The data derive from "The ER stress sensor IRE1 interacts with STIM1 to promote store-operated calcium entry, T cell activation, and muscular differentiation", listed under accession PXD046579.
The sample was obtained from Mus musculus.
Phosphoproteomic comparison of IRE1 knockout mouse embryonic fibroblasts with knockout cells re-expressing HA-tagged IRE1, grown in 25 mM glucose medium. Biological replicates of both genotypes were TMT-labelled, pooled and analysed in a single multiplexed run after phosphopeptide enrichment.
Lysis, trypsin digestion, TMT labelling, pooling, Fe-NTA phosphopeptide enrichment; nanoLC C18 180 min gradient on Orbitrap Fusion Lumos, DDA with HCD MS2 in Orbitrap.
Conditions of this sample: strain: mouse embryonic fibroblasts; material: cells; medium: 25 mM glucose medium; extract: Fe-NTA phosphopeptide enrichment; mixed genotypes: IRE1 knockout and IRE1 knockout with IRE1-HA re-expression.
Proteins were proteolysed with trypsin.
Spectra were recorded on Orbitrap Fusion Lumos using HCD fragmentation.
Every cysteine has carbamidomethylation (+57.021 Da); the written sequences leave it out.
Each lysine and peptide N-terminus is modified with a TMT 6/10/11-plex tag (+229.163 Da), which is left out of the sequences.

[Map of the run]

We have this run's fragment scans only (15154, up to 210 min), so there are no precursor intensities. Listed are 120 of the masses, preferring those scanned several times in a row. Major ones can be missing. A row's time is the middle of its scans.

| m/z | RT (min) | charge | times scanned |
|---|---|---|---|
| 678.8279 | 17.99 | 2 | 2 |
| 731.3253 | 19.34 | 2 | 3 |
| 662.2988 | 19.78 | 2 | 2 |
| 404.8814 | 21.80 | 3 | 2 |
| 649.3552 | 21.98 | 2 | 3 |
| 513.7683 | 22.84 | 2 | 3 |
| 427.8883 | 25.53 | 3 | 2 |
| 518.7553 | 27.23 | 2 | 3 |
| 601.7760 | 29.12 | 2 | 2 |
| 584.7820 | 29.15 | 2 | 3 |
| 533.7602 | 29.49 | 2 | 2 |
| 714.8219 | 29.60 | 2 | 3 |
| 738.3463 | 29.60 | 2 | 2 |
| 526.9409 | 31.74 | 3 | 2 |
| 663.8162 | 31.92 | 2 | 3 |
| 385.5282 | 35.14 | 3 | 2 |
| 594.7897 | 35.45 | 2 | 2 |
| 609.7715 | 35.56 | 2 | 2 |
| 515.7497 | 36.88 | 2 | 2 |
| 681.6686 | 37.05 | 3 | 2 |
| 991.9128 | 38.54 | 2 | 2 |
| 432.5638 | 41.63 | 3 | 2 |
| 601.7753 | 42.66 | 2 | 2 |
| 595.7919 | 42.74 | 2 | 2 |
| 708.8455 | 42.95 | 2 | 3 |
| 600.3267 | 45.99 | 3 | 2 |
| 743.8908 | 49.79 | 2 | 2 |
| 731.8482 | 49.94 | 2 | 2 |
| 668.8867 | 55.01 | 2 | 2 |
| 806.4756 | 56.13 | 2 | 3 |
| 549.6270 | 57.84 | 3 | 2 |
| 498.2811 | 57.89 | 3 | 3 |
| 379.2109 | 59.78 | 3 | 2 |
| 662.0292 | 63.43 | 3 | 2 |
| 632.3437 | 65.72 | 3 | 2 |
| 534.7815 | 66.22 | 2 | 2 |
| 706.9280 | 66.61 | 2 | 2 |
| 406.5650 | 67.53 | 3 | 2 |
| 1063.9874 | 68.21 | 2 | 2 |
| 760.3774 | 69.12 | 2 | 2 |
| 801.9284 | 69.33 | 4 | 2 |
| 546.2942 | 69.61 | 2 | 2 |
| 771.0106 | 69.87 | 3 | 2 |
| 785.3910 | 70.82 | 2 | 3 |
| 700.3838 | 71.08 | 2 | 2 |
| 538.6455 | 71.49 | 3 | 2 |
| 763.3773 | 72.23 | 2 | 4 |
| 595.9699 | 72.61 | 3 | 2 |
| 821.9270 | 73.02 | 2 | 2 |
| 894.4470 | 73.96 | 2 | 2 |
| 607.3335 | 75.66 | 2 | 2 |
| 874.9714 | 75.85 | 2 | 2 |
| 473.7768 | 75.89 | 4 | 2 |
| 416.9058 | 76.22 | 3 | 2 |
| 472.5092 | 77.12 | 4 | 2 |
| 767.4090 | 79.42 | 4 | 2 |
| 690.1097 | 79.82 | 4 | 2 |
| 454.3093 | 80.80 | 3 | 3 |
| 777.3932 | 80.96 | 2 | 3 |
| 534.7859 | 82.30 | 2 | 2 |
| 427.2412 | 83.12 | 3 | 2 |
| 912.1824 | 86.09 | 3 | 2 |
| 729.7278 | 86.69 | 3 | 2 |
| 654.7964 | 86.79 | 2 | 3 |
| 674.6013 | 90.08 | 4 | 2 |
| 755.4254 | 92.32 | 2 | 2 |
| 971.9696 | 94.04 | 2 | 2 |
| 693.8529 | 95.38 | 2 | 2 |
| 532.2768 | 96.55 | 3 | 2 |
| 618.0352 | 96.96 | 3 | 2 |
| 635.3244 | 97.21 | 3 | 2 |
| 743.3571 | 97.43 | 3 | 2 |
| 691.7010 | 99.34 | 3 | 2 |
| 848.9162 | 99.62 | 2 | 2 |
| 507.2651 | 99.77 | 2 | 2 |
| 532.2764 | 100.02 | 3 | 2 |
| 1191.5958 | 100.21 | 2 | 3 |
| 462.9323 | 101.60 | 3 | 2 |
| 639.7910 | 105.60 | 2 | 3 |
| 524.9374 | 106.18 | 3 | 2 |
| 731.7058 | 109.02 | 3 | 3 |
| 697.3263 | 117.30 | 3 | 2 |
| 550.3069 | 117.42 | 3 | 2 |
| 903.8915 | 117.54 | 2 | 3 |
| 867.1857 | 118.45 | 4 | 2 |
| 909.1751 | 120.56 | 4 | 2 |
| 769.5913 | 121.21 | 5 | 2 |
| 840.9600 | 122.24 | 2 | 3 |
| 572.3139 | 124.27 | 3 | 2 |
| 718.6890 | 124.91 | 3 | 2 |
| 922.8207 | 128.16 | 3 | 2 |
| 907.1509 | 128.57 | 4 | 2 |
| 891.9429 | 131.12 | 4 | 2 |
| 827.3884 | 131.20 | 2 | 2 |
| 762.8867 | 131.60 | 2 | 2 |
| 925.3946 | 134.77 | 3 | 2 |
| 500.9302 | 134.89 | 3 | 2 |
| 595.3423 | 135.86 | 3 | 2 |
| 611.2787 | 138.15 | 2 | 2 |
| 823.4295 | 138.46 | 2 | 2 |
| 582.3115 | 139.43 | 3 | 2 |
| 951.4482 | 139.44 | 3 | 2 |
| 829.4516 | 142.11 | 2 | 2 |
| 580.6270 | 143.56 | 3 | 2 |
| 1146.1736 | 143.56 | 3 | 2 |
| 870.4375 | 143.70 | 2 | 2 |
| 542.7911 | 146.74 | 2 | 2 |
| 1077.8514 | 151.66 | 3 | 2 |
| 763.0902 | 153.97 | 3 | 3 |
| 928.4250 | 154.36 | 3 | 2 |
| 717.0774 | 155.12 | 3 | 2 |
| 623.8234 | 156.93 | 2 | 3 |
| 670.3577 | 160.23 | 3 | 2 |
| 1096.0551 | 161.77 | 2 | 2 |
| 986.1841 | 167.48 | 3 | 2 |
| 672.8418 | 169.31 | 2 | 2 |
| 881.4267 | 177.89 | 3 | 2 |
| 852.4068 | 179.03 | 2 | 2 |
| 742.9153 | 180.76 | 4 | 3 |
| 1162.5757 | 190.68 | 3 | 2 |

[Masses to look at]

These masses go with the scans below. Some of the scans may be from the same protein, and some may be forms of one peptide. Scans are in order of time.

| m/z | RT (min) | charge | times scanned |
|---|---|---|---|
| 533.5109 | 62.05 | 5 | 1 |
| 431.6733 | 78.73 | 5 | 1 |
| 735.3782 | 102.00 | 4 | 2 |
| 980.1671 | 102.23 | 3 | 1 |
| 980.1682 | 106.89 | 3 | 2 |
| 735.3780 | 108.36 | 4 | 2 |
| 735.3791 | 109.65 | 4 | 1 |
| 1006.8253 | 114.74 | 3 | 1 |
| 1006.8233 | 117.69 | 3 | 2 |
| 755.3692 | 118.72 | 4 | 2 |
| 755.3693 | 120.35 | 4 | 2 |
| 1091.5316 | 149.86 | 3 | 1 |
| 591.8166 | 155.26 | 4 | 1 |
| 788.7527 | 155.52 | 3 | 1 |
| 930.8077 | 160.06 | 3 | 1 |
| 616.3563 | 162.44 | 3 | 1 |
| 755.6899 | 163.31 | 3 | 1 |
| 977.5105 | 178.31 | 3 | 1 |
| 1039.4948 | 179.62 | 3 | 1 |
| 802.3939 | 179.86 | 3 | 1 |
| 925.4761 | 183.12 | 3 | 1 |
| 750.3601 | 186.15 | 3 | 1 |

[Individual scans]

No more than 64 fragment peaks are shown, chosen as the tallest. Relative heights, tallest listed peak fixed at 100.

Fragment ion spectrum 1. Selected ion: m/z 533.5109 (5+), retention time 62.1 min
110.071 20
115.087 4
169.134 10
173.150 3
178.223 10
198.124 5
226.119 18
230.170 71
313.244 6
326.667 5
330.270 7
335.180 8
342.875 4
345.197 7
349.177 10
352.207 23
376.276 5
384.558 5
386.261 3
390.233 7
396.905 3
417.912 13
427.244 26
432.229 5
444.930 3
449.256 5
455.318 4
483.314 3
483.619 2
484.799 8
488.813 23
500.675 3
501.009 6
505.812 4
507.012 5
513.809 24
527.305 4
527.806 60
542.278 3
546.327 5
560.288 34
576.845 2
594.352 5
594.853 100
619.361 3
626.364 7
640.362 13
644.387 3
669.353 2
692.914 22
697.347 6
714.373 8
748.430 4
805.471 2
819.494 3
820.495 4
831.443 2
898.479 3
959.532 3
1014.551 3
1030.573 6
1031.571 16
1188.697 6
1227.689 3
Ranked matches:
- DSQHKPQPVPDKENK - very high, 99%
Protein: Antiviral innate immune response receptor RIG-I (Rigi, Q6Q899)
Marked peaks: 110.071 is immonium H | 198.124 is int. PQ-CO | 226.119 is int. PQ | 230.170 is tag ion | 345.197 is b1 | 349.177 is b4++ | 352.207 is b5+++ | 376.276 is y1 | 384.558 is b6+++ | 396.905 is y6+++ | 427.244 is b7+++ | 432.229 is b2 | 455.318 is int. KP | 488.813 is y4++ | 527.806 is b5++ | 542.278 is b3-H2O | 546.327 is y5++ | 560.288 is b3 | 594.853 is y6++ | 619.361 is y3 | 640.362 is b7++ | 644.387 is y7++ | 669.353 is a4 | 692.914 is y8++ | 697.347 is b4 | 748.430 is y9-NH3++ | 805.471 is y10++ | 1188.697 is y6

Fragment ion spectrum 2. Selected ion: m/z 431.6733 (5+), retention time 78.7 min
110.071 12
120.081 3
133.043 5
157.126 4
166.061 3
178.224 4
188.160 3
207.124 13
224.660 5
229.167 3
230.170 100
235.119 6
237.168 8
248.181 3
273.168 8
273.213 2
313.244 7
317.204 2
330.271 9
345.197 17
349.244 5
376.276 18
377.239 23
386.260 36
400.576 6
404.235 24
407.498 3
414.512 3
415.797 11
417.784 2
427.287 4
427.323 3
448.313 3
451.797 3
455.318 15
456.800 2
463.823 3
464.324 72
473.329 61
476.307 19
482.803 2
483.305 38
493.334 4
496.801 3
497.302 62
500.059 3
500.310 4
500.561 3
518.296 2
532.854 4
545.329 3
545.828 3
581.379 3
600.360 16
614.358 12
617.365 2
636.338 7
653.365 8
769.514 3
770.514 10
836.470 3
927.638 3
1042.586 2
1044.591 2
Ranked matches:
- FVCKPHPKPK - very high, 99%
Protein: Antiviral innate immune response receptor RIG-I (Rigi, Q6Q899)
Marked peaks: 110.071 is immonium H | 120.081 is immonium F | 133.043 is immonium C(cam) | 207.124 is int. PH-CO | 230.170 is tag ion | 235.119 is int. PH | 237.168 is y2++ | 349.244 is a1 | 376.276 is y1 | 377.239 is b1 | 415.797 is y3++ | 448.313 is a2 | 455.318 is y2-H2O | 464.324 is y4++ | 473.329 is y2 | 476.307 is b2 | 497.302 is b4++ | 518.296 is int. CK | 532.854 is y5++ | 545.828 is b5++ | 581.379 is y6++ | 614.358 is b6++ | 617.365 is int. VCK | 636.338 is b3 | 927.638 is y4

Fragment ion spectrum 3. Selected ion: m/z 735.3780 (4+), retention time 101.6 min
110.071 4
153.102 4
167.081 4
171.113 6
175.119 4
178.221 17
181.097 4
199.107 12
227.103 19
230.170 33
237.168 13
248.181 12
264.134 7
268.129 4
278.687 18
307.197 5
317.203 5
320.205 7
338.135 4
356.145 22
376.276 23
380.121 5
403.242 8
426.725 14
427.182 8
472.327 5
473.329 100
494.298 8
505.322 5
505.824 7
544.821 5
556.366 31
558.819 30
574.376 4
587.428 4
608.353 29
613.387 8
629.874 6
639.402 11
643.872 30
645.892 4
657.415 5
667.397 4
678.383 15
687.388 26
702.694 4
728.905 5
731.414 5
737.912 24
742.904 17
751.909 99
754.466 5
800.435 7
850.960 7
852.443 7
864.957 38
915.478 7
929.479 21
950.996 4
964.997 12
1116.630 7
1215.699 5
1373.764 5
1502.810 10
Ranked matches:
- SSPKEEVASEPEEAASPTT(ph)PK - high, 95%
Protein: Nucleolar protein 56 (Nop56, Q9D6Z1)
Marked peaks: 171.113 is int. VA | 181.097 is int. PT-H2O | 199.107 is int. PT | 227.103 is int. EP | 230.170 is tag ion | 237.168 is y2++ | 278.687 is y3-H3PO4++ | 317.203 is b1 | 338.135 is int. EPE-H2O | 356.145 is int. EPE | 376.276 is y1 | 380.121 is int. PTT(ph) | 426.725 is y5++ | 427.182 is int. PEEA | 473.329 is y2 | 494.298 is b5++ | 556.366 is y3-H3PO4 | 558.819 is b6++ | 608.353 is b7++ | 643.872 is b8++ | 657.415 is y4-H3PO4 | 678.383 is b9-H2O++ | 687.388 is b9++ | 742.904 is b10-H2O++ | 751.909 is b10++ | 754.466 is y5-H3PO4 | 800.435 is b11++ | 852.443 is y5 | 864.957 is b12++ | 929.479 is b13++ | 964.997 is b14++ | 1116.630 is b6 | 1215.699 is b7 | 1373.764 is b9 | 1502.810 is b10

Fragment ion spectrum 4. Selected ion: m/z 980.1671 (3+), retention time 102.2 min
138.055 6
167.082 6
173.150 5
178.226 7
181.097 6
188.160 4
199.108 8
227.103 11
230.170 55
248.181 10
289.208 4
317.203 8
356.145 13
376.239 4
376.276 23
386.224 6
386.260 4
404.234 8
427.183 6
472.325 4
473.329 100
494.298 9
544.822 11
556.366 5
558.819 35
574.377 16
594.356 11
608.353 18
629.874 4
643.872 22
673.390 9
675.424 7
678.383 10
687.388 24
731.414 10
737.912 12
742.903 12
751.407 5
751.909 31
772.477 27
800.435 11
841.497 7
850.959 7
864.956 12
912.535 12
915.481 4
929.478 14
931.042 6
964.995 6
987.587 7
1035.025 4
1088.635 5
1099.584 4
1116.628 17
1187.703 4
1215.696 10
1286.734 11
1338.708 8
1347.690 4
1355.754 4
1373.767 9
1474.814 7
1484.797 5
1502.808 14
Same neutral mass as scan 3, in a different charge state. A modification may sit on another residue here, which would move the fragments between the two sites. Recurring here: that scan's b10, b10++, b11++, b12++, b13++, b14++, y1 and y2.
Ranked matches:
- SSPKEEVASEPEEAAS(ph)PTTPK - very high, 99%
Protein: Nucleolar protein 56 (Nop56, Q9D6Z1)
Marked peaks: 181.097 is int. PT-H2O | 199.108 is int. PT | 227.103 is int. EP | 230.170 is tag ion | 289.208 is a1 | 317.203 is b1 | 356.145 is int. EPE | 376.239 is a2 | 376.276 is y1 | 386.224 is b2-H2O | 404.234 is b2 | 427.183 is int. PEEA | 473.329 is y2 | 494.298 is b5++ | 556.366 is y3-H2O | 558.819 is b6++ | 574.377 is y3 | 608.353 is b7++ | 643.872 is b8++ | 675.424 is y4 | 678.383 is b9-H2O++ | 687.388 is b9++ | 742.903 is b10-H2O++ | 751.909 is b10++ | 772.477 is y5 | 800.435 is b11++ | 841.497 is y6-H3PO4 | 864.956 is b12++ | 912.535 is y7-H3PO4 | 929.478 is b13++ | 964.995 is b14++ | 987.587 is b5 | 1035.025 is b16-H3PO4++ | 1088.635 is a6 | 1116.628 is b6 | 1187.703 is a7 | 1215.696 is b7 | 1286.734 is b8 | 1338.708 is y11-H3PO4 | 1355.754 is b9-H2O | 1373.767 is b9 | 1474.814 is a10 | 1484.797 is b10-H2O | 1502.808 is b10

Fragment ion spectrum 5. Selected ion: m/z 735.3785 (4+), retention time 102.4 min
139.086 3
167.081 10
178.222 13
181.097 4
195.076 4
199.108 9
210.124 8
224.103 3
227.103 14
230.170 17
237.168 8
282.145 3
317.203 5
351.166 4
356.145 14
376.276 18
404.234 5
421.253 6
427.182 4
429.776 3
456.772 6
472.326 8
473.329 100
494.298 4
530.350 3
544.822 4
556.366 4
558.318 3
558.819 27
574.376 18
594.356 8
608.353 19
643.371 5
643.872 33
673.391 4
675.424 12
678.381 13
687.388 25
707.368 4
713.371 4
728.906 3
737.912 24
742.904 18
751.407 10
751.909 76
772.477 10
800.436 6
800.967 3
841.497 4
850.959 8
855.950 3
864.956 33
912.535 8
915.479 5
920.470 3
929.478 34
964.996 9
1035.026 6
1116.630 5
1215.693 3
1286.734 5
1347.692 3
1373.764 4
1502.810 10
The same precursor as scan 3. A modification may sit on another residue here, which would move the fragments between the two sites. Shared peaks include scan 3's b10++, b11++, b12++, b13++, b14++, y1, y2 and y2++.
Ranked matches:
- SSPKEEVASEPEEAAS(ph)PTTPK - very high, 99%
Protein: Nucleolar protein 56 (Nop56, Q9D6Z1)
Marked peaks: 181.097 is int. PT-H2O | 199.108 is int. PT | 227.103 is int. EP | 230.170 is tag ion | 237.168 is y2++ | 317.203 is b1 | 356.145 is int. EPE | 376.276 is y1 | 404.234 is b2 | 421.253 is y6-H3PO4++ | 427.182 is int. PEEA | 429.776 is b4++ | 456.772 is y7-H3PO4++ | 473.329 is y2 | 494.298 is b5++ | 556.366 is y3-H2O | 558.819 is b6++ | 574.376 is y3 | 608.353 is b7++ | 643.872 is b8++ | 675.424 is y4 | 678.381 is b9-H2O++ | 687.388 is b9++ | 742.904 is b10-H2O++ | 751.909 is b10++ | 772.477 is y5 | 800.436 is b11++ | 841.497 is y6-H3PO4 | 855.950 is b12-H2O++ | 864.956 is b12++ | 912.535 is y7-H3PO4 | 920.470 is b13-H2O++ | 929.478 is b13++ | 964.996 is b14++ | 1035.026 is b16-H3PO4++ | 1116.630 is b6 | 1215.693 is b7 | 1286.734 is b8 | 1373.764 is b9 | 1502.810 is b10

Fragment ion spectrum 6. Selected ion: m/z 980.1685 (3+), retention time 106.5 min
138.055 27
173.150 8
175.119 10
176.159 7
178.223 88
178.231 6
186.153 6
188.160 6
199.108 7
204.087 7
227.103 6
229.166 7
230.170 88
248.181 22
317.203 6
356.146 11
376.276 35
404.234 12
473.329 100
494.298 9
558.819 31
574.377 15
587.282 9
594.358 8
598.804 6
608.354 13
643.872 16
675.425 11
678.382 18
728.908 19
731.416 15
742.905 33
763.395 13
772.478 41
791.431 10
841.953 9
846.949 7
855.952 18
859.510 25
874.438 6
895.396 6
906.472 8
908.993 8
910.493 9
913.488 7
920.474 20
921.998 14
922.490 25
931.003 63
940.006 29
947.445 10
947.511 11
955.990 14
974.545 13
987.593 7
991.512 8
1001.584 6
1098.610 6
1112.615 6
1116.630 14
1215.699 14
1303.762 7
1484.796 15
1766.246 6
The same neutral mass as scan 3, in a different charge state, but 5 min later. A modification may sit on another residue here, which would move the fragments between the two sites. The peaks in common include that scan's b5++, b6, b6++, b7, b7++, b8++, y1 and y2.
Ranked matches:
- SSPKEEVAS(ph)EPEEAASPTTPK - very high, 99%
Protein: Nucleolar protein 56 (Nop56, Q9D6Z1)
Marked peaks: 199.108 is int. PT | 227.103 is int. EP | 230.170 is tag ion | 317.203 is b1 | 356.146 is int. EPE | 376.276 is y1 | 404.234 is b2 | 473.329 is y2 | 494.298 is b5++ | 558.819 is b6++ | 574.377 is y3 | 608.354 is b7++ | 643.872 is b8++ | 675.425 is y4 | 678.382 is b9-H3PO4++ | 742.905 is b10-H3PO4++ | 772.478 is y5 | 791.431 is b11-H3PO4++ | 855.952 is b12-H3PO4++ | 859.510 is y6 | 920.474 is b13-H3PO4++ | 947.511 is prec-H3PO4+++ | 955.990 is b14-H3PO4++ | 987.593 is b5 | 991.512 is b15-H3PO4++ | 1001.584 is y8 | 1112.615 is y9-H2O | 1116.630 is b6 | 1215.699 is b7 | 1484.796 is b10-H3PO4

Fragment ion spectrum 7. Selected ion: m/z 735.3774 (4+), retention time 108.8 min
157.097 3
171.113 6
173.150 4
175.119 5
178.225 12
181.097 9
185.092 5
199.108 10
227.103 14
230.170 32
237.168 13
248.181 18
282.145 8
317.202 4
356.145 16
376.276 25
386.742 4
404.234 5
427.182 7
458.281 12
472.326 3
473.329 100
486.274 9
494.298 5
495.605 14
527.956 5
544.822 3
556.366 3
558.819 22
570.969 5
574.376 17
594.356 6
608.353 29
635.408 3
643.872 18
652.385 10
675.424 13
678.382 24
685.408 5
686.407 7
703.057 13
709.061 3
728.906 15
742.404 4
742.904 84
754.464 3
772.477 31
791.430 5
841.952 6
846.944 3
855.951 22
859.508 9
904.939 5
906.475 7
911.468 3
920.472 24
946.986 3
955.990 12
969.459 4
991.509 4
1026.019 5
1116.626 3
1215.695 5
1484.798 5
Same neutral mass as scan 4, at another charge, but 7 min later. A modification may sit on another residue here, which would move the fragments between the two sites. Recurring here: that scan's b7, b7++, b8++, y1, y2, y3, y4 and y5.
Ranked matches:
- SSPKEEVAS(ph)EPEEAASPTTPK - very high, 99%
Protein: Nucleolar protein 56 (Nop56, Q9D6Z1)
Marked peaks: 157.097 is int. SP-CO | 171.113 is int. VA | 181.097 is int. PT-H2O | 185.092 is int. SP | 199.108 is int. PT | 227.103 is int. EP | 230.170 is tag ion | 237.168 is y2++ | 317.202 is b1 | 356.145 is int. EPE | 376.276 is y1 | 386.742 is y5++ | 404.234 is b2 | 427.182 is int. PEEA | 473.329 is y2 | 494.298 is b5++ | 556.366 is y3-H2O | 558.819 is b6++ | 574.376 is y3 | 608.353 is b7++ | 643.872 is b8++ | 675.424 is y4 | 678.382 is b9-H3PO4++ | 742.904 is b10-H3PO4++ | 754.464 is y5-H2O | 772.477 is y5 | 791.430 is b11-H3PO4++ | 855.951 is b12-H3PO4++ | 859.508 is y6 | 904.939 is b12++ | 920.472 is b13-H3PO4++ | 955.990 is b14-H3PO4++ | 969.459 is b13++ | 991.509 is b15-H3PO4++ | 1116.626 is b6 | 1215.695 is b7 | 1484.798 is b10-H3PO4

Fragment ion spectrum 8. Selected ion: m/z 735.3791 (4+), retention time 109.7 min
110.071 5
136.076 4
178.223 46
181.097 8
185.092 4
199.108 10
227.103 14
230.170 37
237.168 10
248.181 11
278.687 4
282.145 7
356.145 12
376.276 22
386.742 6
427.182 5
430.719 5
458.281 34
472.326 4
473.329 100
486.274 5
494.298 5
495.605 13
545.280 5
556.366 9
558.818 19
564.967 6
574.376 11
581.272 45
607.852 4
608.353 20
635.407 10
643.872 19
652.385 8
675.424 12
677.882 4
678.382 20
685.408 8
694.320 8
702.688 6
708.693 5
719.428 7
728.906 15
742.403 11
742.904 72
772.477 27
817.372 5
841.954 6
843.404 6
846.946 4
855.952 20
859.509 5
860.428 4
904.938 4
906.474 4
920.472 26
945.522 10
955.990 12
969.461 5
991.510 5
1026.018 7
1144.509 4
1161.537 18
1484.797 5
Same precursor as scan 5, but 7 min later. A modification may sit on another residue here, which would move the fragments between the two sites. The peaks in common include that scan's b7++, b8++, y1, y2, y2++, y3, y4 and y5.
Ranked matches:
- SSPKEEVAS(ph)EPEEAASPTTPK - very high, 99%
Protein: Nucleolar protein 56 (Nop56, Q9D6Z1)
Marked peaks: 181.097 is int. PT-H2O | 185.092 is int. SP | 199.108 is int. PT | 227.103 is int. EP | 230.170 is tag ion | 237.168 is y2++ | 278.687 is y3-H2O++ | 356.145 is int. EPE | 376.276 is y1 | 386.742 is y5++ | 427.182 is int. PEEA | 473.329 is y2 | 494.298 is b5++ | 556.366 is y3-H2O | 558.818 is b6++ | 574.376 is y3 | 608.353 is b7++ | 643.872 is b8++ | 675.424 is y4 | 678.382 is b9-H3PO4++ | 742.904 is b10-H3PO4++ | 772.477 is y5 | 855.952 is b12-H3PO4++ | 859.509 is y6 | 904.938 is b12++ | 920.472 is b13-H3PO4++ | 955.990 is b14-H3PO4++ | 969.461 is b13++ | 991.510 is b15-H3PO4++ | 1484.797 is b10-H3PO4

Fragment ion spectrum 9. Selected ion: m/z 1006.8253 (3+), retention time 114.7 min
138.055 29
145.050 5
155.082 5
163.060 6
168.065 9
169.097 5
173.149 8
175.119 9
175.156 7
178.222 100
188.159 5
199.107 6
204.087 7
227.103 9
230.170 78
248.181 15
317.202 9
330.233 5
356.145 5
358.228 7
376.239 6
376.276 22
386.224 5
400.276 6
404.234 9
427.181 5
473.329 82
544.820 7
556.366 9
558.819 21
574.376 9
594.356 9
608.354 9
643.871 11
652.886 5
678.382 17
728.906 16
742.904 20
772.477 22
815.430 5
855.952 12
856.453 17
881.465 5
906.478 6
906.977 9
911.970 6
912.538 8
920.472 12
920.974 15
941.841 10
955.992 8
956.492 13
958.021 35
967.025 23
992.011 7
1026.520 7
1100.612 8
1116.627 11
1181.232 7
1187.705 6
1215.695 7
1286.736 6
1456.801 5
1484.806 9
Compared with scan 8, this peptide measures about 79.97 Da heavier. Recurring here: scan 8's b6++, b7++, b8++, y1, y2, y3 and y5.
Ranked matches:
- SSPKEEVAS(ph)EPEEAAS(ph)PTTPK - very high, 99%
Protein: Nucleolar protein 56 (Nop56, Q9D6Z1)
Marked peaks: 230.170 is tag ion | 317.202 is b1 | 356.145 is int. EPE | 376.239 is a2 | 376.276 is y1 | 386.224 is b2-H2O | 404.234 is b2 | 427.181 is int. PEEA | 473.329 is y2 | 556.366 is y3-H2O | 558.819 is b6++ | 574.376 is y3 | 608.354 is b7++ | 643.871 is b8++ | 678.382 is b9-H3PO4++ | 742.904 is b10-H3PO4++ | 772.477 is y5 | 855.952 is b12-H3PO4++ | 856.453 is b12-H3PO4++ iso1 | 912.538 is y7-H3PO4 | 920.472 is b13-H3PO4++ | 920.974 is b13-H3PO4++ iso1 | 955.992 is b14-H3PO4++ | 956.492 is b14-H3PO4++ iso1 | 1116.627 is b6 | 1187.705 is a7 | 1215.695 is b7 | 1286.736 is b8 | 1484.806 is b10-H3PO4

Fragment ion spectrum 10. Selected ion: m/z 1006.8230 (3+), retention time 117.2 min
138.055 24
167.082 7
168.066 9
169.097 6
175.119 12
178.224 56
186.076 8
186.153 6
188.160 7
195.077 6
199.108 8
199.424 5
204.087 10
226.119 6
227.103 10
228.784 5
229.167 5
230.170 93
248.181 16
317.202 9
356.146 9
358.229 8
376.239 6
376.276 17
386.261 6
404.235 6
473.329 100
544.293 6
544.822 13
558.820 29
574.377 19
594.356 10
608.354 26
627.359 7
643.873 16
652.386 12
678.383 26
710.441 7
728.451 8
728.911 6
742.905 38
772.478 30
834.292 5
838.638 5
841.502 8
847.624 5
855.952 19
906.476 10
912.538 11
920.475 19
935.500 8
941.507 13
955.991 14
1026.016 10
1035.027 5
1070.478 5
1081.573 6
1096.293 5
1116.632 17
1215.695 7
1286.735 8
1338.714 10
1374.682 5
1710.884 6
The same precursor as scan 9, but 2 min later. Recurring here: scan 9's b7, b7++, b8, b8++, y1, y2, y3 and y5.
Ranked matches:
- SSPKEEVAS(ph)EPEEAAS(ph)PTTPK - very high, 98%
Protein: Nucleolar protein 56 (Nop56, Q9D6Z1)
Marked peaks: 199.108 is int. PT | 227.103 is int. EP | 230.170 is tag ion | 317.202 is b1 | 356.146 is int. EPE | 376.239 is a2 | 376.276 is y1 | 404.235 is b2 | 473.329 is y2 | 558.820 is b6++ | 574.377 is y3 | 608.354 is b7++ | 643.873 is b8++ | 678.383 is b9-H3PO4++ | 742.905 is b10-H3PO4++ | 772.478 is y5 | 855.952 is b12-H3PO4++ | 912.538 is y7-H3PO4 | 920.475 is b13-H3PO4++ | 955.991 is b14-H3PO4++ | 1116.632 is b6 | 1215.695 is b7 | 1286.735 is b8 | 1338.714 is y11-H3PO4 | 1710.884 is b12-H3PO4

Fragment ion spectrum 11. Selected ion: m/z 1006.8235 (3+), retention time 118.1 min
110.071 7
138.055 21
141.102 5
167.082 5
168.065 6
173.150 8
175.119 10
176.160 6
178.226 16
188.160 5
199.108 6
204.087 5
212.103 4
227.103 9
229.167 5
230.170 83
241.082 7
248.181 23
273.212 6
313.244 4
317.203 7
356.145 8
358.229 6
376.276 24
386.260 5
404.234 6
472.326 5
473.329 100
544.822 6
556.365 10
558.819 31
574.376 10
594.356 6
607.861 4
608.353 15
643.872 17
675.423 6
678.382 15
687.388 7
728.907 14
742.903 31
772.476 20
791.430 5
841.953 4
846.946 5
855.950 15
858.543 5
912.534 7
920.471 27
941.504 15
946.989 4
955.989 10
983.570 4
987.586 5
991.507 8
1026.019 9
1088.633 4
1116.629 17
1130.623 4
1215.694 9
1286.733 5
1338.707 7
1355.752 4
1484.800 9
The same precursor as scan 10. Shared peaks include scan 10's b7, b7++, b8, b8++, y1, y2, y3 and y5.
Ranked matches:
- SSPKEEVAS(ph)EPEEAAS(ph)PTTPK - very high, 99%
Protein: Nucleolar protein 56 (Nop56, Q9D6Z1)
Marked peaks: 199.108 is int. PT | 227.103 is int. EP | 230.170 is tag ion | 317.203 is b1 | 356.145 is int. EPE | 376.276 is y1 | 404.234 is b2 | 473.329 is y2 | 556.365 is y3-H2O | 558.819 is b6++ | 574.376 is y3 | 608.353 is b7++ | 643.872 is b8++ | 675.423 is y4 | 678.382 is b9-H3PO4++ | 742.903 is b10-H3PO4++ | 772.476 is y5 | 791.430 is b11-H3PO4++ | 855.950 is b12-H3PO4++ | 858.543 is b4 | 912.534 is y7-H3PO4 | 920.471 is b13-H3PO4++ | 955.989 is b14-H3PO4++ | 983.570 is y8-H3PO4 | 987.586 is b5 | 991.507 is b15-H3PO4++ | 1088.633 is a6 | 1116.629 is b6 | 1215.694 is b7 | 1286.733 is b8 | 1338.707 is y11-H3PO4 | 1355.752 is b9-H3PO4 | 1484.800 is b10-H3PO4

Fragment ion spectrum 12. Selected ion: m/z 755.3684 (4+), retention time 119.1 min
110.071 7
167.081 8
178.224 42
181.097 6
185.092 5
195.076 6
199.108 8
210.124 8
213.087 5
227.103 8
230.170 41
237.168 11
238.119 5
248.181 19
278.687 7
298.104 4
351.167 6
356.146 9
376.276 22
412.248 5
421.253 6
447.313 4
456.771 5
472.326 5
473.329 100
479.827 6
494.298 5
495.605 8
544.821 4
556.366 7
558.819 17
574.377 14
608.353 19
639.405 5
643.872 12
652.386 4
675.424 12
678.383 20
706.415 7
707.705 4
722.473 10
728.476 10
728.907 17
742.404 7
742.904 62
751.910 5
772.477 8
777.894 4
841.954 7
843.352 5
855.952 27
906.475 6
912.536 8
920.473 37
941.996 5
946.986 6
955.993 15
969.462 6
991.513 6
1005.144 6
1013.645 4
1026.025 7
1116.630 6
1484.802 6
Same neutral mass as scan 10, at another charge, but 2 min later. Shared peaks include scan 10's b6, b6++, b7++, b8++, y1, y2, y3 and y5.
Ranked matches:
- SSPKEEVAS(ph)EPEEAAS(ph)PTTPK - very high, 99%
Protein: Nucleolar protein 56 (Nop56, Q9D6Z1)
Marked peaks: 167.081 is int. SP-H2O | 181.097 is int. PT-H2O | 185.092 is int. SP | 199.108 is int. PT | 227.103 is int. EP | 230.170 is tag ion | 237.168 is y2++ | 278.687 is y3-H2O++ | 356.146 is int. EPE | 376.276 is y1 | 421.253 is y6-H3PO4++ | 456.771 is y7-H3PO4++ | 473.329 is y2 | 494.298 is b5++ | 556.366 is y3-H2O | 558.819 is b6++ | 574.377 is y3 | 608.353 is b7++ | 643.872 is b8++ | 675.424 is y4 | 678.383 is b9-H3PO4++ | 742.904 is b10-H3PO4++ | 772.477 is y5 | 855.952 is b12-H3PO4++ | 912.536 is y7-H3PO4 | 920.473 is b13-H3PO4++ | 955.993 is b14-H3PO4++ | 969.462 is b13++ | 991.513 is b15-H3PO4++ | 1116.630 is b6 | 1484.802 is b10-H3PO4

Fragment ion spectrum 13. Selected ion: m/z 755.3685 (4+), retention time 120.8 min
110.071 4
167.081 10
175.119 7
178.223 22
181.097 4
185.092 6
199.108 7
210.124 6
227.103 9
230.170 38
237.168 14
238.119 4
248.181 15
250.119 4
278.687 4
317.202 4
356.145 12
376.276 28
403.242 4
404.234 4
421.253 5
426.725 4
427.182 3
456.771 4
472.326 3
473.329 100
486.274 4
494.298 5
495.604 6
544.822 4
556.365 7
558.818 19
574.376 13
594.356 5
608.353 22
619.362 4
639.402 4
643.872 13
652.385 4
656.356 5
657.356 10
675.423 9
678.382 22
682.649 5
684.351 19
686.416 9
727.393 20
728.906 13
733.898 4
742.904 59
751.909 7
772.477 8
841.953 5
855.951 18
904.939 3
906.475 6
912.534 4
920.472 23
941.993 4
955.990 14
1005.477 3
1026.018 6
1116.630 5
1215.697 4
The same precursor as scan 12, but 2 min later. The peaks in common include scan 12's b7++, b8++, y1, y2, y2++, y3, y4 and y5.
Ranked matches:
- SSPKEEVAS(ph)EPEEAAS(ph)PTTPK - very high, 99%
Protein: Nucleolar protein 56 (Nop56, Q9D6Z1)
Marked peaks: 167.081 is int. SP-H2O | 181.097 is int. PT-H2O | 185.092 is int. SP | 199.108 is int. PT | 227.103 is int. EP | 230.170 is tag ion | 237.168 is y2++ | 278.687 is y3-H2O++ | 317.202 is b1 | 356.145 is int. EPE | 376.276 is y1 | 404.234 is b2 | 421.253 is y6-H3PO4++ | 427.182 is int. PEEA | 456.771 is y7-H3PO4++ | 473.329 is y2 | 494.298 is b5++ | 556.365 is y3-H2O | 558.818 is b6++ | 574.376 is y3 | 608.353 is b7++ | 643.872 is b8++ | 675.423 is y4 | 678.382 is b9-H3PO4++ | 742.904 is b10-H3PO4++ | 772.477 is y5 | 855.951 is b12-H3PO4++ | 904.939 is b12++ | 912.534 is y7-H3PO4 | 920.472 is b13-H3PO4++ | 955.990 is b14-H3PO4++ | 1116.630 is b6 | 1215.697 is b7

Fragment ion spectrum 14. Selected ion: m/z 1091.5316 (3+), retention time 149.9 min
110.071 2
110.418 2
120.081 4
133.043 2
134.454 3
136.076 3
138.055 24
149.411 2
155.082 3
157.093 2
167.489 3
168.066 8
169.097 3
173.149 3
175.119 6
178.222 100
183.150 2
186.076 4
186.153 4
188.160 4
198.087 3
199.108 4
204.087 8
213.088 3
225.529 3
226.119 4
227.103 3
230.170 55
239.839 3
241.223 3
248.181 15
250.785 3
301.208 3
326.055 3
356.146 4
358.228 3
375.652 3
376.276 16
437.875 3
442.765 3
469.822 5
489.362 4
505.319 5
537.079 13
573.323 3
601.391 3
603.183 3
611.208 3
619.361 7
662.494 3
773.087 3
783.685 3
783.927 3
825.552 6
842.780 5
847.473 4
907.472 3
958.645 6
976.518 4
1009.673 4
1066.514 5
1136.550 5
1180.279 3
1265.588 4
Ranked matches:
- RLAALALASSENSST(ph)PEECEEVNEK - low, 40%
- RLAALALASSENSS(ph)TPEECEEVNEK - very low, 20%
- RLAALALASSENS(ph)STPEECEEVNEK - very low, 10%
- RLAALALASS(ph)ENSSTPEECEEVNEK - very low, 5%
Protein: Nucleolar protein 56 (Nop56, Q9D6Z1)
Marked peaks for the first candidate: 133.043 is immonium C(cam) | 230.170 is tag ion | 376.276 is y1 | 469.822 is b7++ | 505.319 is y2 | 619.361 is y3 | 825.552 is b6 | 847.473 is y5 | 976.518 is y6 | 1009.673 is b8 | 1136.550 is y7 | 1265.588 is y8

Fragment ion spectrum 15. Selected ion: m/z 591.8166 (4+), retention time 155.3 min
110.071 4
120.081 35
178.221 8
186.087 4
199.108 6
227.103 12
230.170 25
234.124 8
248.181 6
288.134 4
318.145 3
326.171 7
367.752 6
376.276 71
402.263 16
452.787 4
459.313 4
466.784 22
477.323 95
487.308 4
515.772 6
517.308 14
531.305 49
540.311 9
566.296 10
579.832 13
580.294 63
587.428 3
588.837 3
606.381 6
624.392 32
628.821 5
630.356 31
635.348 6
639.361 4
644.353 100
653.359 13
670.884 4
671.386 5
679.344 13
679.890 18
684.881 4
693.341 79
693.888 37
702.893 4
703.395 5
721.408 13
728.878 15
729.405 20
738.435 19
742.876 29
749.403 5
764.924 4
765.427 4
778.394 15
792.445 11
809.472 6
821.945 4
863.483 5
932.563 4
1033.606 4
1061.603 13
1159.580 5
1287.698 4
Ranked matches:
- KFS(ph)EEPEVAANFTK - very high, 99%
Protein: Nucleolar protein 56 (Nop56, Q9D6Z1)
Marked peaks: 120.081 is immonium F | 186.087 is int. AN | 199.108 is int. EP-CO | 227.103 is int. EP | 230.170 is tag ion | 326.171 is int. PEV | 367.752 is b2++ | 376.276 is y1 | 402.263 is b3-H3PO4++ | 459.313 is y2-H2O | 466.784 is b4-H3PO4++ | 477.323 is y2 | 515.772 is b4++ | 531.305 is b5-H3PO4++ | 579.832 is b6-H3PO4++ | 580.294 is b5++ | 587.428 is b1 | 606.381 is y3-H2O | 624.392 is y3 | 628.821 is b6++ | 644.353 is b7-H3PO4++ | 693.341 is b7++ | 693.888 is b8-H3PO4++ | 721.408 is y4-NH3 | 729.405 is b9-H3PO4++ | 738.435 is y4 | 742.876 is b8++ | 764.924 is b10-H3PO4++ | 765.427 is b10-H3PO4++ iso1 | 778.394 is b9++ | 792.445 is y5-NH3 | 809.472 is y5 | 821.945 is b11-H3PO4++ | 863.483 is y6-NH3 | 932.563 is b4-H3PO4 | 1061.603 is b5-H3PO4 | 1159.580 is b5 | 1287.698 is b7-H3PO4

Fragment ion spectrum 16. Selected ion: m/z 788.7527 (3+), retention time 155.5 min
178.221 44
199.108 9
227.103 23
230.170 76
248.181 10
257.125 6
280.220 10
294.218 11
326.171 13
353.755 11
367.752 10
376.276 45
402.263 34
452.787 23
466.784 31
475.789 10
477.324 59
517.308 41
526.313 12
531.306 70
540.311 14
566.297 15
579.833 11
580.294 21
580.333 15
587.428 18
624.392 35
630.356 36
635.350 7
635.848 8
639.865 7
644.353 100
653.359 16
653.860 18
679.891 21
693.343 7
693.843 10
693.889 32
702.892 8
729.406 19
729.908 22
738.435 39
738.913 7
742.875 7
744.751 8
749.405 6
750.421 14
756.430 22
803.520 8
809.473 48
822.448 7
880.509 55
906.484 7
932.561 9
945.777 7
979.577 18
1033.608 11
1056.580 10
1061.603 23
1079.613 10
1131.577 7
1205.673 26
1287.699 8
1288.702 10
Same neutral mass as scan 15, at another charge and at about the same time. The peaks in common include scan 15's b5++, b7++, b8++, y1, y2, y3, y4 and y5.
Ranked matches:
- KFS(ph)EEPEVAANFTK - very high, 99%
Protein: Nucleolar protein 56 (Nop56, Q9D6Z1)
Marked peaks: 199.108 is int. EP-CO | 227.103 is int. EP | 230.170 is tag ion | 257.125 is int. AAN | 294.218 is b1++ | 326.171 is int. PEV | 367.752 is b2++ | 376.276 is y1 | 402.263 is b3-H3PO4++ | 466.784 is b4-H3PO4++ | 477.324 is y2 | 531.306 is b5-H3PO4++ | 579.833 is b6-H3PO4++ | 580.294 is b5++ | 580.333 is b6-H3PO4++ iso1 | 587.428 is b1 | 624.392 is y3 | 644.353 is b7-H3PO4++ | 693.343 is b7++ | 693.843 is b7++ iso1 | 693.889 is b8-H3PO4++ | 729.406 is b9-H3PO4++ | 729.908 is b9-H3PO4++ iso1 | 738.435 is y4 | 742.875 is b8++ | 803.520 is b3-H3PO4 | 809.473 is y5 | 880.509 is y6 | 932.561 is b4-H3PO4 | 979.577 is y7 | 1061.603 is b5-H3PO4 | 1205.673 is y9 | 1287.699 is b7-H3PO4 | 1288.702 is b7-H3PO4 iso1

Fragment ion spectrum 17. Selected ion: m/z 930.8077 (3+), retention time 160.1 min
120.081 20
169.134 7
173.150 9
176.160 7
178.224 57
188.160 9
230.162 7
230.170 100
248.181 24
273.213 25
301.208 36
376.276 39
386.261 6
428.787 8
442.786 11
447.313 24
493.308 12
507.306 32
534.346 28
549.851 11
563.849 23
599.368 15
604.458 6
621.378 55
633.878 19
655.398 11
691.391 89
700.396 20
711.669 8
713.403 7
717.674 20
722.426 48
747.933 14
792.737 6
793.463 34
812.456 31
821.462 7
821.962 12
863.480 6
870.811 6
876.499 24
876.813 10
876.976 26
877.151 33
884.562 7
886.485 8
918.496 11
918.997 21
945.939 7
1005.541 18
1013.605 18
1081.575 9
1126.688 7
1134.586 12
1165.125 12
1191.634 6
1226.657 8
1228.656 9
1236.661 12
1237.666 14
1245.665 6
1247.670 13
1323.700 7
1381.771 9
Ranked matches:
- APKEELAS(ph)DLEEM(ox)ATSSAK - very high, 99%
Protein: Nucleolar protein 56 (Nop56, Q9D6Z1)
Marked peaks: 230.170 is tag ion | 273.213 is a1 | 301.208 is b1 | 376.276 is y1 | 442.786 is b4++ | 447.313 is y2 | 507.306 is b5++ | 534.346 is y3 | 563.849 is b6++ | 599.368 is b7++ | 621.378 is y4 | 633.878 is b8-H3PO4++ | 691.391 is b9-H3PO4++ | 713.403 is int. PKEE | 722.426 is y5 | 747.933 is b10-H3PO4++ | 793.463 is y6 | 812.456 is b11-H3PO4++ | 876.499 is y7-CH4SO | 876.976 is b12-H3PO4++ | 884.562 is b4 | 1005.541 is y8-CH4SO | 1013.605 is b5 | 1126.688 is b6 | 1134.586 is y9-CH4SO | 1247.670 is y10-CH4SO | 1381.771 is b9-H3PO4

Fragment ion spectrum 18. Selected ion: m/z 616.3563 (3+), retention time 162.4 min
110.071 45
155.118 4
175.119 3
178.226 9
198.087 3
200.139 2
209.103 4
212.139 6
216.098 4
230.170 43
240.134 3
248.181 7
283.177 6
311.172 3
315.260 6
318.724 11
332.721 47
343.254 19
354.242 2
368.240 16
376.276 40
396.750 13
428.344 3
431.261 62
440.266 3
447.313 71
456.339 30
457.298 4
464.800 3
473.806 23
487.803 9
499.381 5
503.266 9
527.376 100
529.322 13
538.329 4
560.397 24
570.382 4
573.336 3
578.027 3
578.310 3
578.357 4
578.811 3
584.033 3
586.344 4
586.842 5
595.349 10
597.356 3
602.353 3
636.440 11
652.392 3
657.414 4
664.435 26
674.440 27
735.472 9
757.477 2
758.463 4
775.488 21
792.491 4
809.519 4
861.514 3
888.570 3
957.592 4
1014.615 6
Ranked matches:
- LIAHAGS(ph)LTNLAK - very high, 99%
Protein: Nucleolar protein 56 (Nop56, Q9D6Z1)
Marked peaks: 110.071 is immonium H | 198.087 is int. TN-H2O | 209.103 is int. AH | 216.098 is int. TN | 230.170 is tag ion | 315.260 is a1 | 332.721 is b4++ | 343.254 is b1 | 368.240 is b5++ | 376.276 is y1 | 396.750 is b6++ | 428.344 is a2 | 431.261 is b7-H3PO4++ | 447.313 is y2 | 456.339 is b2 | 487.803 is b8-H3PO4++ | 499.381 is a3 | 527.376 is b3 | 538.329 is b9-H3PO4++ | 560.397 is y3 | 578.310 is b9-H2O++ | 578.811 is b9-H2O++ iso1 | 595.349 is b10-H3PO4++ | 636.440 is a4 | 657.414 is y4-NH3 | 664.435 is b4 | 674.440 is y4 | 735.472 is b5 | 757.477 is y5-H2O | 758.463 is y5-NH3 | 775.488 is y5 | 792.491 is b6 | 861.514 is b7-H3PO4 | 888.570 is y6 | 957.592 is y7-H3PO4 | 1014.615 is y8-H3PO4

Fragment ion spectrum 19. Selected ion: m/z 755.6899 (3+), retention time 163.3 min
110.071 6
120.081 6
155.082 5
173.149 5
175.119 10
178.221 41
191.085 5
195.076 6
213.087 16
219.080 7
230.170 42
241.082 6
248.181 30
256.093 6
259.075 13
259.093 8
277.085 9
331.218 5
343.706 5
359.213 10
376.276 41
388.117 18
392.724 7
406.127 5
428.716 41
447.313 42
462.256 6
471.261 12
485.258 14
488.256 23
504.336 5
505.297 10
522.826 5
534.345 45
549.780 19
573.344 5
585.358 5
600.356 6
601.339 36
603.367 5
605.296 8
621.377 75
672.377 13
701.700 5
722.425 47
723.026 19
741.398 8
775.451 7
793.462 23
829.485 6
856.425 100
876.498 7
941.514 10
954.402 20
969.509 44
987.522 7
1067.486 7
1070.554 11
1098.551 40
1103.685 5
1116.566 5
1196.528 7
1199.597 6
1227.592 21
Relative to scan 17, this peptide measures about 525.35 Da lighter. Shared peaks include that scan's y1, y2, y3, y4, y5 and y6. Moved by the same mass: scan 17's b4 to 359.213 (b1 here), b5 to 488.256 (b2 here), b6 to 601.339 (b3 here).
Ranked matches:
- EELAS(ph)DLEEM(ox)ATSSAK - very high, 99%
Protein: Nucleolar protein 56 (Nop56, Q9D6Z1)
Marked peaks: 191.085 is int. M(ox)A-CO | 219.080 is int. M(ox)A | 230.170 is tag ion | 241.082 is int. EE-H2O | 259.075 is int. EM(ox)-H2O | 259.093 is int. EE | 277.085 is int. EM(ox) | 331.218 is a1 | 359.213 is b1 | 376.276 is y1 | 388.117 is int. EEM(ox)-H2O | 406.127 is int. EEM(ox) | 447.313 is y2 | 488.256 is b2 | 534.345 is y3 | 573.344 is a3 | 601.339 is b3 | 603.367 is y4-H2O | 621.377 is y4 | 672.377 is b4 | 722.425 is y5 | 741.398 is b5-H3PO4 | 775.451 is y6-H2O | 793.462 is y6 | 856.425 is b6-H3PO4 | 876.498 is y7-CH4SO | 954.402 is b6 | 969.509 is b7-H3PO4 | 1067.486 is b7 | 1098.551 is b8-H3PO4 | 1196.528 is b8 | 1227.592 is b9-H3PO4

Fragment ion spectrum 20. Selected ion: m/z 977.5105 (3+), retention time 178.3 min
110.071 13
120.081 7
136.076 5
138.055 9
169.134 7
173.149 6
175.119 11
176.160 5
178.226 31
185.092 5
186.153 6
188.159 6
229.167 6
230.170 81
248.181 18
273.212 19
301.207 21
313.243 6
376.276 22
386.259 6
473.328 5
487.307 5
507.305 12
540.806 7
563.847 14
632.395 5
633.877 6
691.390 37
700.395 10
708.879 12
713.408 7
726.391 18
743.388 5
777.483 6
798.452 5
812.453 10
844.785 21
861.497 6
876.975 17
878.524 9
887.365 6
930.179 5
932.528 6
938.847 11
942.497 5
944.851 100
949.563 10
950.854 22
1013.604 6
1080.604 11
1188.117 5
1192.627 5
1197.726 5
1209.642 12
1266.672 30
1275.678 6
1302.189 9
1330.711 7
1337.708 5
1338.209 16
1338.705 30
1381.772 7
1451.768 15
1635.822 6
Relative to scan 17, the neutral mass is about 140.11 Da heavier. Recurring here: that scan's b1, b5, b5++ and b6++.
Ranked matches:
- APKEELAS(ph)DLEEMATSSAKR - very high, 99%
Protein: Nucleolar protein 56 (Nop56, Q9D6Z1)
Marked peaks: 175.119 is y1 | 230.170 is tag ion | 273.212 is a1 | 301.207 is b1 | 487.307 is int. KE | 507.305 is b5++ | 540.806 is y8++ | 563.847 is b6++ | 633.877 is b8-H3PO4++ | 691.390 is b9-H3PO4++ | 713.408 is int. PKEE | 726.391 is y11++ | 777.483 is y5 | 812.453 is b11-H3PO4++ | 861.497 is y6-NH3 | 876.975 is b12-H3PO4++ | 878.524 is y6 | 932.528 is y7-NH3 | 942.497 is b13-H3PO4++ | 944.851 is prec-H3PO4+++ | 949.563 is y7 | 1013.604 is b5 | 1080.604 is y8 | 1192.627 is y9-NH3 | 1197.726 is b7 | 1209.642 is y9 | 1266.672 is y19-H3PO4++ | 1381.772 is b9-H3PO4 | 1451.768 is y11 | 1635.822 is y13-H3PO4

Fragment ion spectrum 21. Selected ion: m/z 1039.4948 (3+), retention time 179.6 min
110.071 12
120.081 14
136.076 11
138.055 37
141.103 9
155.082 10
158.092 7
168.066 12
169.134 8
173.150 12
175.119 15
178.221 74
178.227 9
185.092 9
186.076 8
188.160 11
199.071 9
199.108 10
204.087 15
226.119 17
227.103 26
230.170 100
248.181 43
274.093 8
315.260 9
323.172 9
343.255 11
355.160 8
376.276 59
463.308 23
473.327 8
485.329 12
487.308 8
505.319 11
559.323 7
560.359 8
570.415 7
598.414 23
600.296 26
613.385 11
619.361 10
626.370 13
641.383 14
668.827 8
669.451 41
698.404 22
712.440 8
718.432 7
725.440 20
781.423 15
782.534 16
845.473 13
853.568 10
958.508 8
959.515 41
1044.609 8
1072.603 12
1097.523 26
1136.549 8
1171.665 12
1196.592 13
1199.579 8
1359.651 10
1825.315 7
Ranked matches:
- LAALALAS(ph)SENSSTPEECEEVNEK - low, 50%
- LAALALASS(ph)ENSSTPEECEEVNEK - very low, 20%
- LAALALASSENSST(ph)PEECEEVNEK - very low, 10%
Protein: Nucleolar protein 56 (Nop56, Q9D6Z1), if the peptide is right
Marked peaks for the first candidate: 230.170 is tag ion | 315.260 is a1 | 343.255 is b1 | 376.276 is y1 | 485.329 is b3 | 487.308 is y2-H2O | 505.319 is y2 | 570.415 is a4 | 598.414 is b4 | 619.361 is y3 | 669.451 is b5 | 718.432 is y4 | 782.534 is b6 | 853.568 is b7 | 958.508 is y6-H2O | 1136.549 is y7

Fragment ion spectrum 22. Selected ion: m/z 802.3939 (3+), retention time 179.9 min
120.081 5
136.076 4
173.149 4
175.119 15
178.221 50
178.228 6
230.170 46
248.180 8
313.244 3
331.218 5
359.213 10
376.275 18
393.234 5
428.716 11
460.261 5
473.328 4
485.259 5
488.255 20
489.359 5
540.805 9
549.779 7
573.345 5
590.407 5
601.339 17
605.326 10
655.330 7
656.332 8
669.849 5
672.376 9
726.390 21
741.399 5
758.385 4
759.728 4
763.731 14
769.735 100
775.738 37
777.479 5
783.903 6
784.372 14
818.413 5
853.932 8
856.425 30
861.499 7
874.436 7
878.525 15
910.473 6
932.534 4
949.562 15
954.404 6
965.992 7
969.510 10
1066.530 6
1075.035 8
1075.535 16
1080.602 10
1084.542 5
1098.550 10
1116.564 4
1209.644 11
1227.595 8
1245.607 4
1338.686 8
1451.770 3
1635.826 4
Against scan 20, the neutral mass is about 525.35 Da lighter. Recurring here: that scan's y5, y6, y7, y8, y8++, y9, y11 and y11++. Shifted by that mass: that scan's b5 to 488.255 (b2 here), b7 to 672.376 (b4 here).
Ranked matches:
- EELAS(ph)DLEEMATSSAKR - very high, 99%
Protein: Nucleolar protein 56 (Nop56, Q9D6Z1)
Marked peaks: 175.119 is y1 | 230.170 is tag ion | 331.218 is a1 | 359.213 is b1 | 460.261 is a2 | 488.255 is b2 | 540.805 is y8++ | 573.345 is a3 | 601.339 is b3 | 605.326 is y9++ | 669.849 is y10++ | 672.376 is b4 | 726.390 is y11++ | 741.399 is b5-H3PO4 | 769.735 is prec-H3PO4+++ | 777.479 is y5 | 783.903 is y12++ | 818.413 is y13-H3PO4++ | 853.932 is y14-H3PO4++ | 856.425 is b6-H3PO4 | 861.499 is y6-NH3 | 878.525 is y6 | 910.473 is y15-H3PO4++ | 932.534 is y7-NH3 | 949.562 is y7 | 954.404 is b6 | 969.510 is b7-H3PO4 | 1080.602 is y8 | 1098.550 is b8-H3PO4 | 1209.644 is y9 | 1227.595 is b9-H3PO4 | 1338.686 is y10 | 1451.770 is y11 | 1635.826 is y13-H3PO4

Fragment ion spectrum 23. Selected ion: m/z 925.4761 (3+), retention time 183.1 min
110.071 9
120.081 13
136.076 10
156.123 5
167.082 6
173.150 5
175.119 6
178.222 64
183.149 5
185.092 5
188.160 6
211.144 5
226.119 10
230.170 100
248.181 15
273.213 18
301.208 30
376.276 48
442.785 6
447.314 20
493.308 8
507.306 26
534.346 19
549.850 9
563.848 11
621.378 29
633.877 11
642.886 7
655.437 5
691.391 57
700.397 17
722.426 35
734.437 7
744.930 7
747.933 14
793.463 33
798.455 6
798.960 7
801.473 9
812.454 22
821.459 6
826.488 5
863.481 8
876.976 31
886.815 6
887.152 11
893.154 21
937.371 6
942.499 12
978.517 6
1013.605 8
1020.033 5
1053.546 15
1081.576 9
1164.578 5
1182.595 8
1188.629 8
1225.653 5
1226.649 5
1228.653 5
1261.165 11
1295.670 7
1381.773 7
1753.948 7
Relative to scan 17, the neutral mass is about 15.99 Da lighter. Recurring here: scan 17's b5++, b6++, y1, y2, y3, y4, y5 and y6.
Ranked matches:
- APKEELAS(ph)DLEEMATSSAK - very high, 99%
Protein: Nucleolar protein 56 (Nop56, Q9D6Z1)
Marked peaks: 230.170 is tag ion | 273.213 is a1 | 301.208 is b1 | 376.276 is y1 | 442.785 is b4++ | 447.314 is y2 | 507.306 is b5++ | 534.346 is y3 | 563.848 is b6++ | 621.378 is y4 | 633.877 is b8-H3PO4++ | 691.391 is b9-H3PO4++ | 722.426 is y5 | 747.933 is b10-H3PO4++ | 793.463 is y6 | 812.454 is b11-H3PO4++ | 826.488 is int. PKEEL | 876.976 is b12-H3PO4++ | 942.499 is b13-H3PO4++ | 1013.605 is b5 | 1053.546 is y8 | 1182.595 is y9 | 1188.629 is y18-H3PO4++ | 1295.670 is y10 | 1381.773 is b9-H3PO4

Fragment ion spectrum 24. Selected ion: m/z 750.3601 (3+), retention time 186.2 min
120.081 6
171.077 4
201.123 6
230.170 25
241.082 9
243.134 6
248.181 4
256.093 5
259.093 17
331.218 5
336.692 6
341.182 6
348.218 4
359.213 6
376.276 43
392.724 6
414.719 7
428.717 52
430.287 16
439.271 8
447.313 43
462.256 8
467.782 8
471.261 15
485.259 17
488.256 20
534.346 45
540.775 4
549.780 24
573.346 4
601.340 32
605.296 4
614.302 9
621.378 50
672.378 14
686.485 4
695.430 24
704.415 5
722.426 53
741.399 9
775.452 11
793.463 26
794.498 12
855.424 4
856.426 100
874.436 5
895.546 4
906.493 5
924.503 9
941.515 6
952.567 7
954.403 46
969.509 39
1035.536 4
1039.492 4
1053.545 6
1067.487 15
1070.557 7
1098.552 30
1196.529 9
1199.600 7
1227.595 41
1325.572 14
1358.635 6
Relative to scan 19, the neutral mass is about 15.99 Da lighter. Recurring here: scan 19's b7, b8, y1, y2, y3, y4, y5 and y6.
Ranked matches:
- EELAS(ph)DLEEMATSSAK - very high, 99%
Protein: Nucleolar protein 56 (Nop56, Q9D6Z1)
Marked peaks: 230.170 is tag ion | 241.082 is int. EE-H2O | 243.134 is int. EL | 259.093 is int. EE | 331.218 is a1 | 359.213 is b1 | 376.276 is y1 | 430.287 is y2-NH3 | 447.313 is y2 | 488.256 is b2 | 534.346 is y3 | 573.346 is a3 | 601.340 is b3 | 621.378 is y4 | 672.378 is b4 | 704.415 is y5-H2O | 722.426 is y5 | 741.399 is b5-H3PO4 | 775.452 is y6-H2O | 793.463 is y6 | 856.426 is b6-H3PO4 | 906.493 is y7-H2O | 924.503 is y7 | 954.403 is b6 | 969.509 is b7-H3PO4 | 1035.536 is y8-H2O | 1039.492 is a7 | 1053.545 is y8 | 1067.487 is b7 | 1098.552 is b8-H3PO4 | 1196.529 is b8 | 1227.595 is b9-H3PO4 | 1325.572 is b9 | 1358.635 is b10-H3PO4

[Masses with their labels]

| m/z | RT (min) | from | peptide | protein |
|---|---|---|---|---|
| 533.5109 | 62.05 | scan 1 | DSQHKPQPVPDKENK | Rigi |
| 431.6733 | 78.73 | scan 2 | FVCKPHPKPK | Rigi |
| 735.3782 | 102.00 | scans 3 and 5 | SSPKEEVASEPEEAAS(ph)PTTPK | Nop56 |
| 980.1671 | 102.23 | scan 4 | SSPKEEVASEPEEAAS(ph)PTTPK | Nop56 |
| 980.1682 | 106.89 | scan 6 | SSPKEEVAS(ph)EPEEAASPTTPK | Nop56 |
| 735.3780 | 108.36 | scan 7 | SSPKEEVAS(ph)EPEEAASPTTPK | Nop56 |
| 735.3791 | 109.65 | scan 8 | SSPKEEVAS(ph)EPEEAASPTTPK | Nop56 |
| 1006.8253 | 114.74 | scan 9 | SSPKEEVAS(ph)EPEEAAS(ph)PTTPK | Nop56 |
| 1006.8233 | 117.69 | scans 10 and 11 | SSPKEEVAS(ph)EPEEAAS(ph)PTTPK | Nop56 |
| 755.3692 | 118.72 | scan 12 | SSPKEEVAS(ph)EPEEAAS(ph)PTTPK | Nop56 |
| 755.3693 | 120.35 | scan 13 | SSPKEEVAS(ph)EPEEAAS(ph)PTTPK | Nop56 |
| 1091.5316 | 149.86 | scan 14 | RLAALALASSENSST(ph)PEECEEVNEK (site uncertain) | Nop56 |
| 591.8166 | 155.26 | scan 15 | KFS(ph)EEPEVAANFTK | Nop56 |
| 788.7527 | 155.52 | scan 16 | KFS(ph)EEPEVAANFTK | Nop56 |
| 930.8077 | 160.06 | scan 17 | APKEELAS(ph)DLEEM(ox)ATSSAK | Nop56 |
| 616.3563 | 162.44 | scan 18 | LIAHAGS(ph)LTNLAK | Nop56 |
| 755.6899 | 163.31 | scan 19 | EELAS(ph)DLEEM(ox)ATSSAK | Nop56 |
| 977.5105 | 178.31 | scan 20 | APKEELAS(ph)DLEEMATSSAKR | Nop56 |
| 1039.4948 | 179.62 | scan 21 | LAALALAS(ph)SENSSTPEECEEVNEK (uncertain) | Nop56, if the peptide is right |
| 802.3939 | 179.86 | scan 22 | EELAS(ph)DLEEMATSSAKR | Nop56 |
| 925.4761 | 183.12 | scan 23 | APKEELAS(ph)DLEEMATSSAK | Nop56 |
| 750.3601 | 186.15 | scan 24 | EELAS(ph)DLEEMATSSAK | Nop56 |

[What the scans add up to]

- Scans 1 and 2: 2 peptides of Antiviral innate immune response receptor RIG-I (Rigi, Q6Q899). These scans cover residues 793-807 and 843-852 of its 926 residues.
- Scans 3, 4, 5, 6, 7, 8, 9, 10, 11, 12, 13, 14, 15, 16, 17, 18, 19, 20, 22, 23 and 24: 8 peptides of Nucleolar protein 56 (Nop56, Q9D6Z1). These scans cover residues 308-320, 453-477, 506-525, 528-548 and 552-565 of its 580 residues. Scan 21 may belong here too.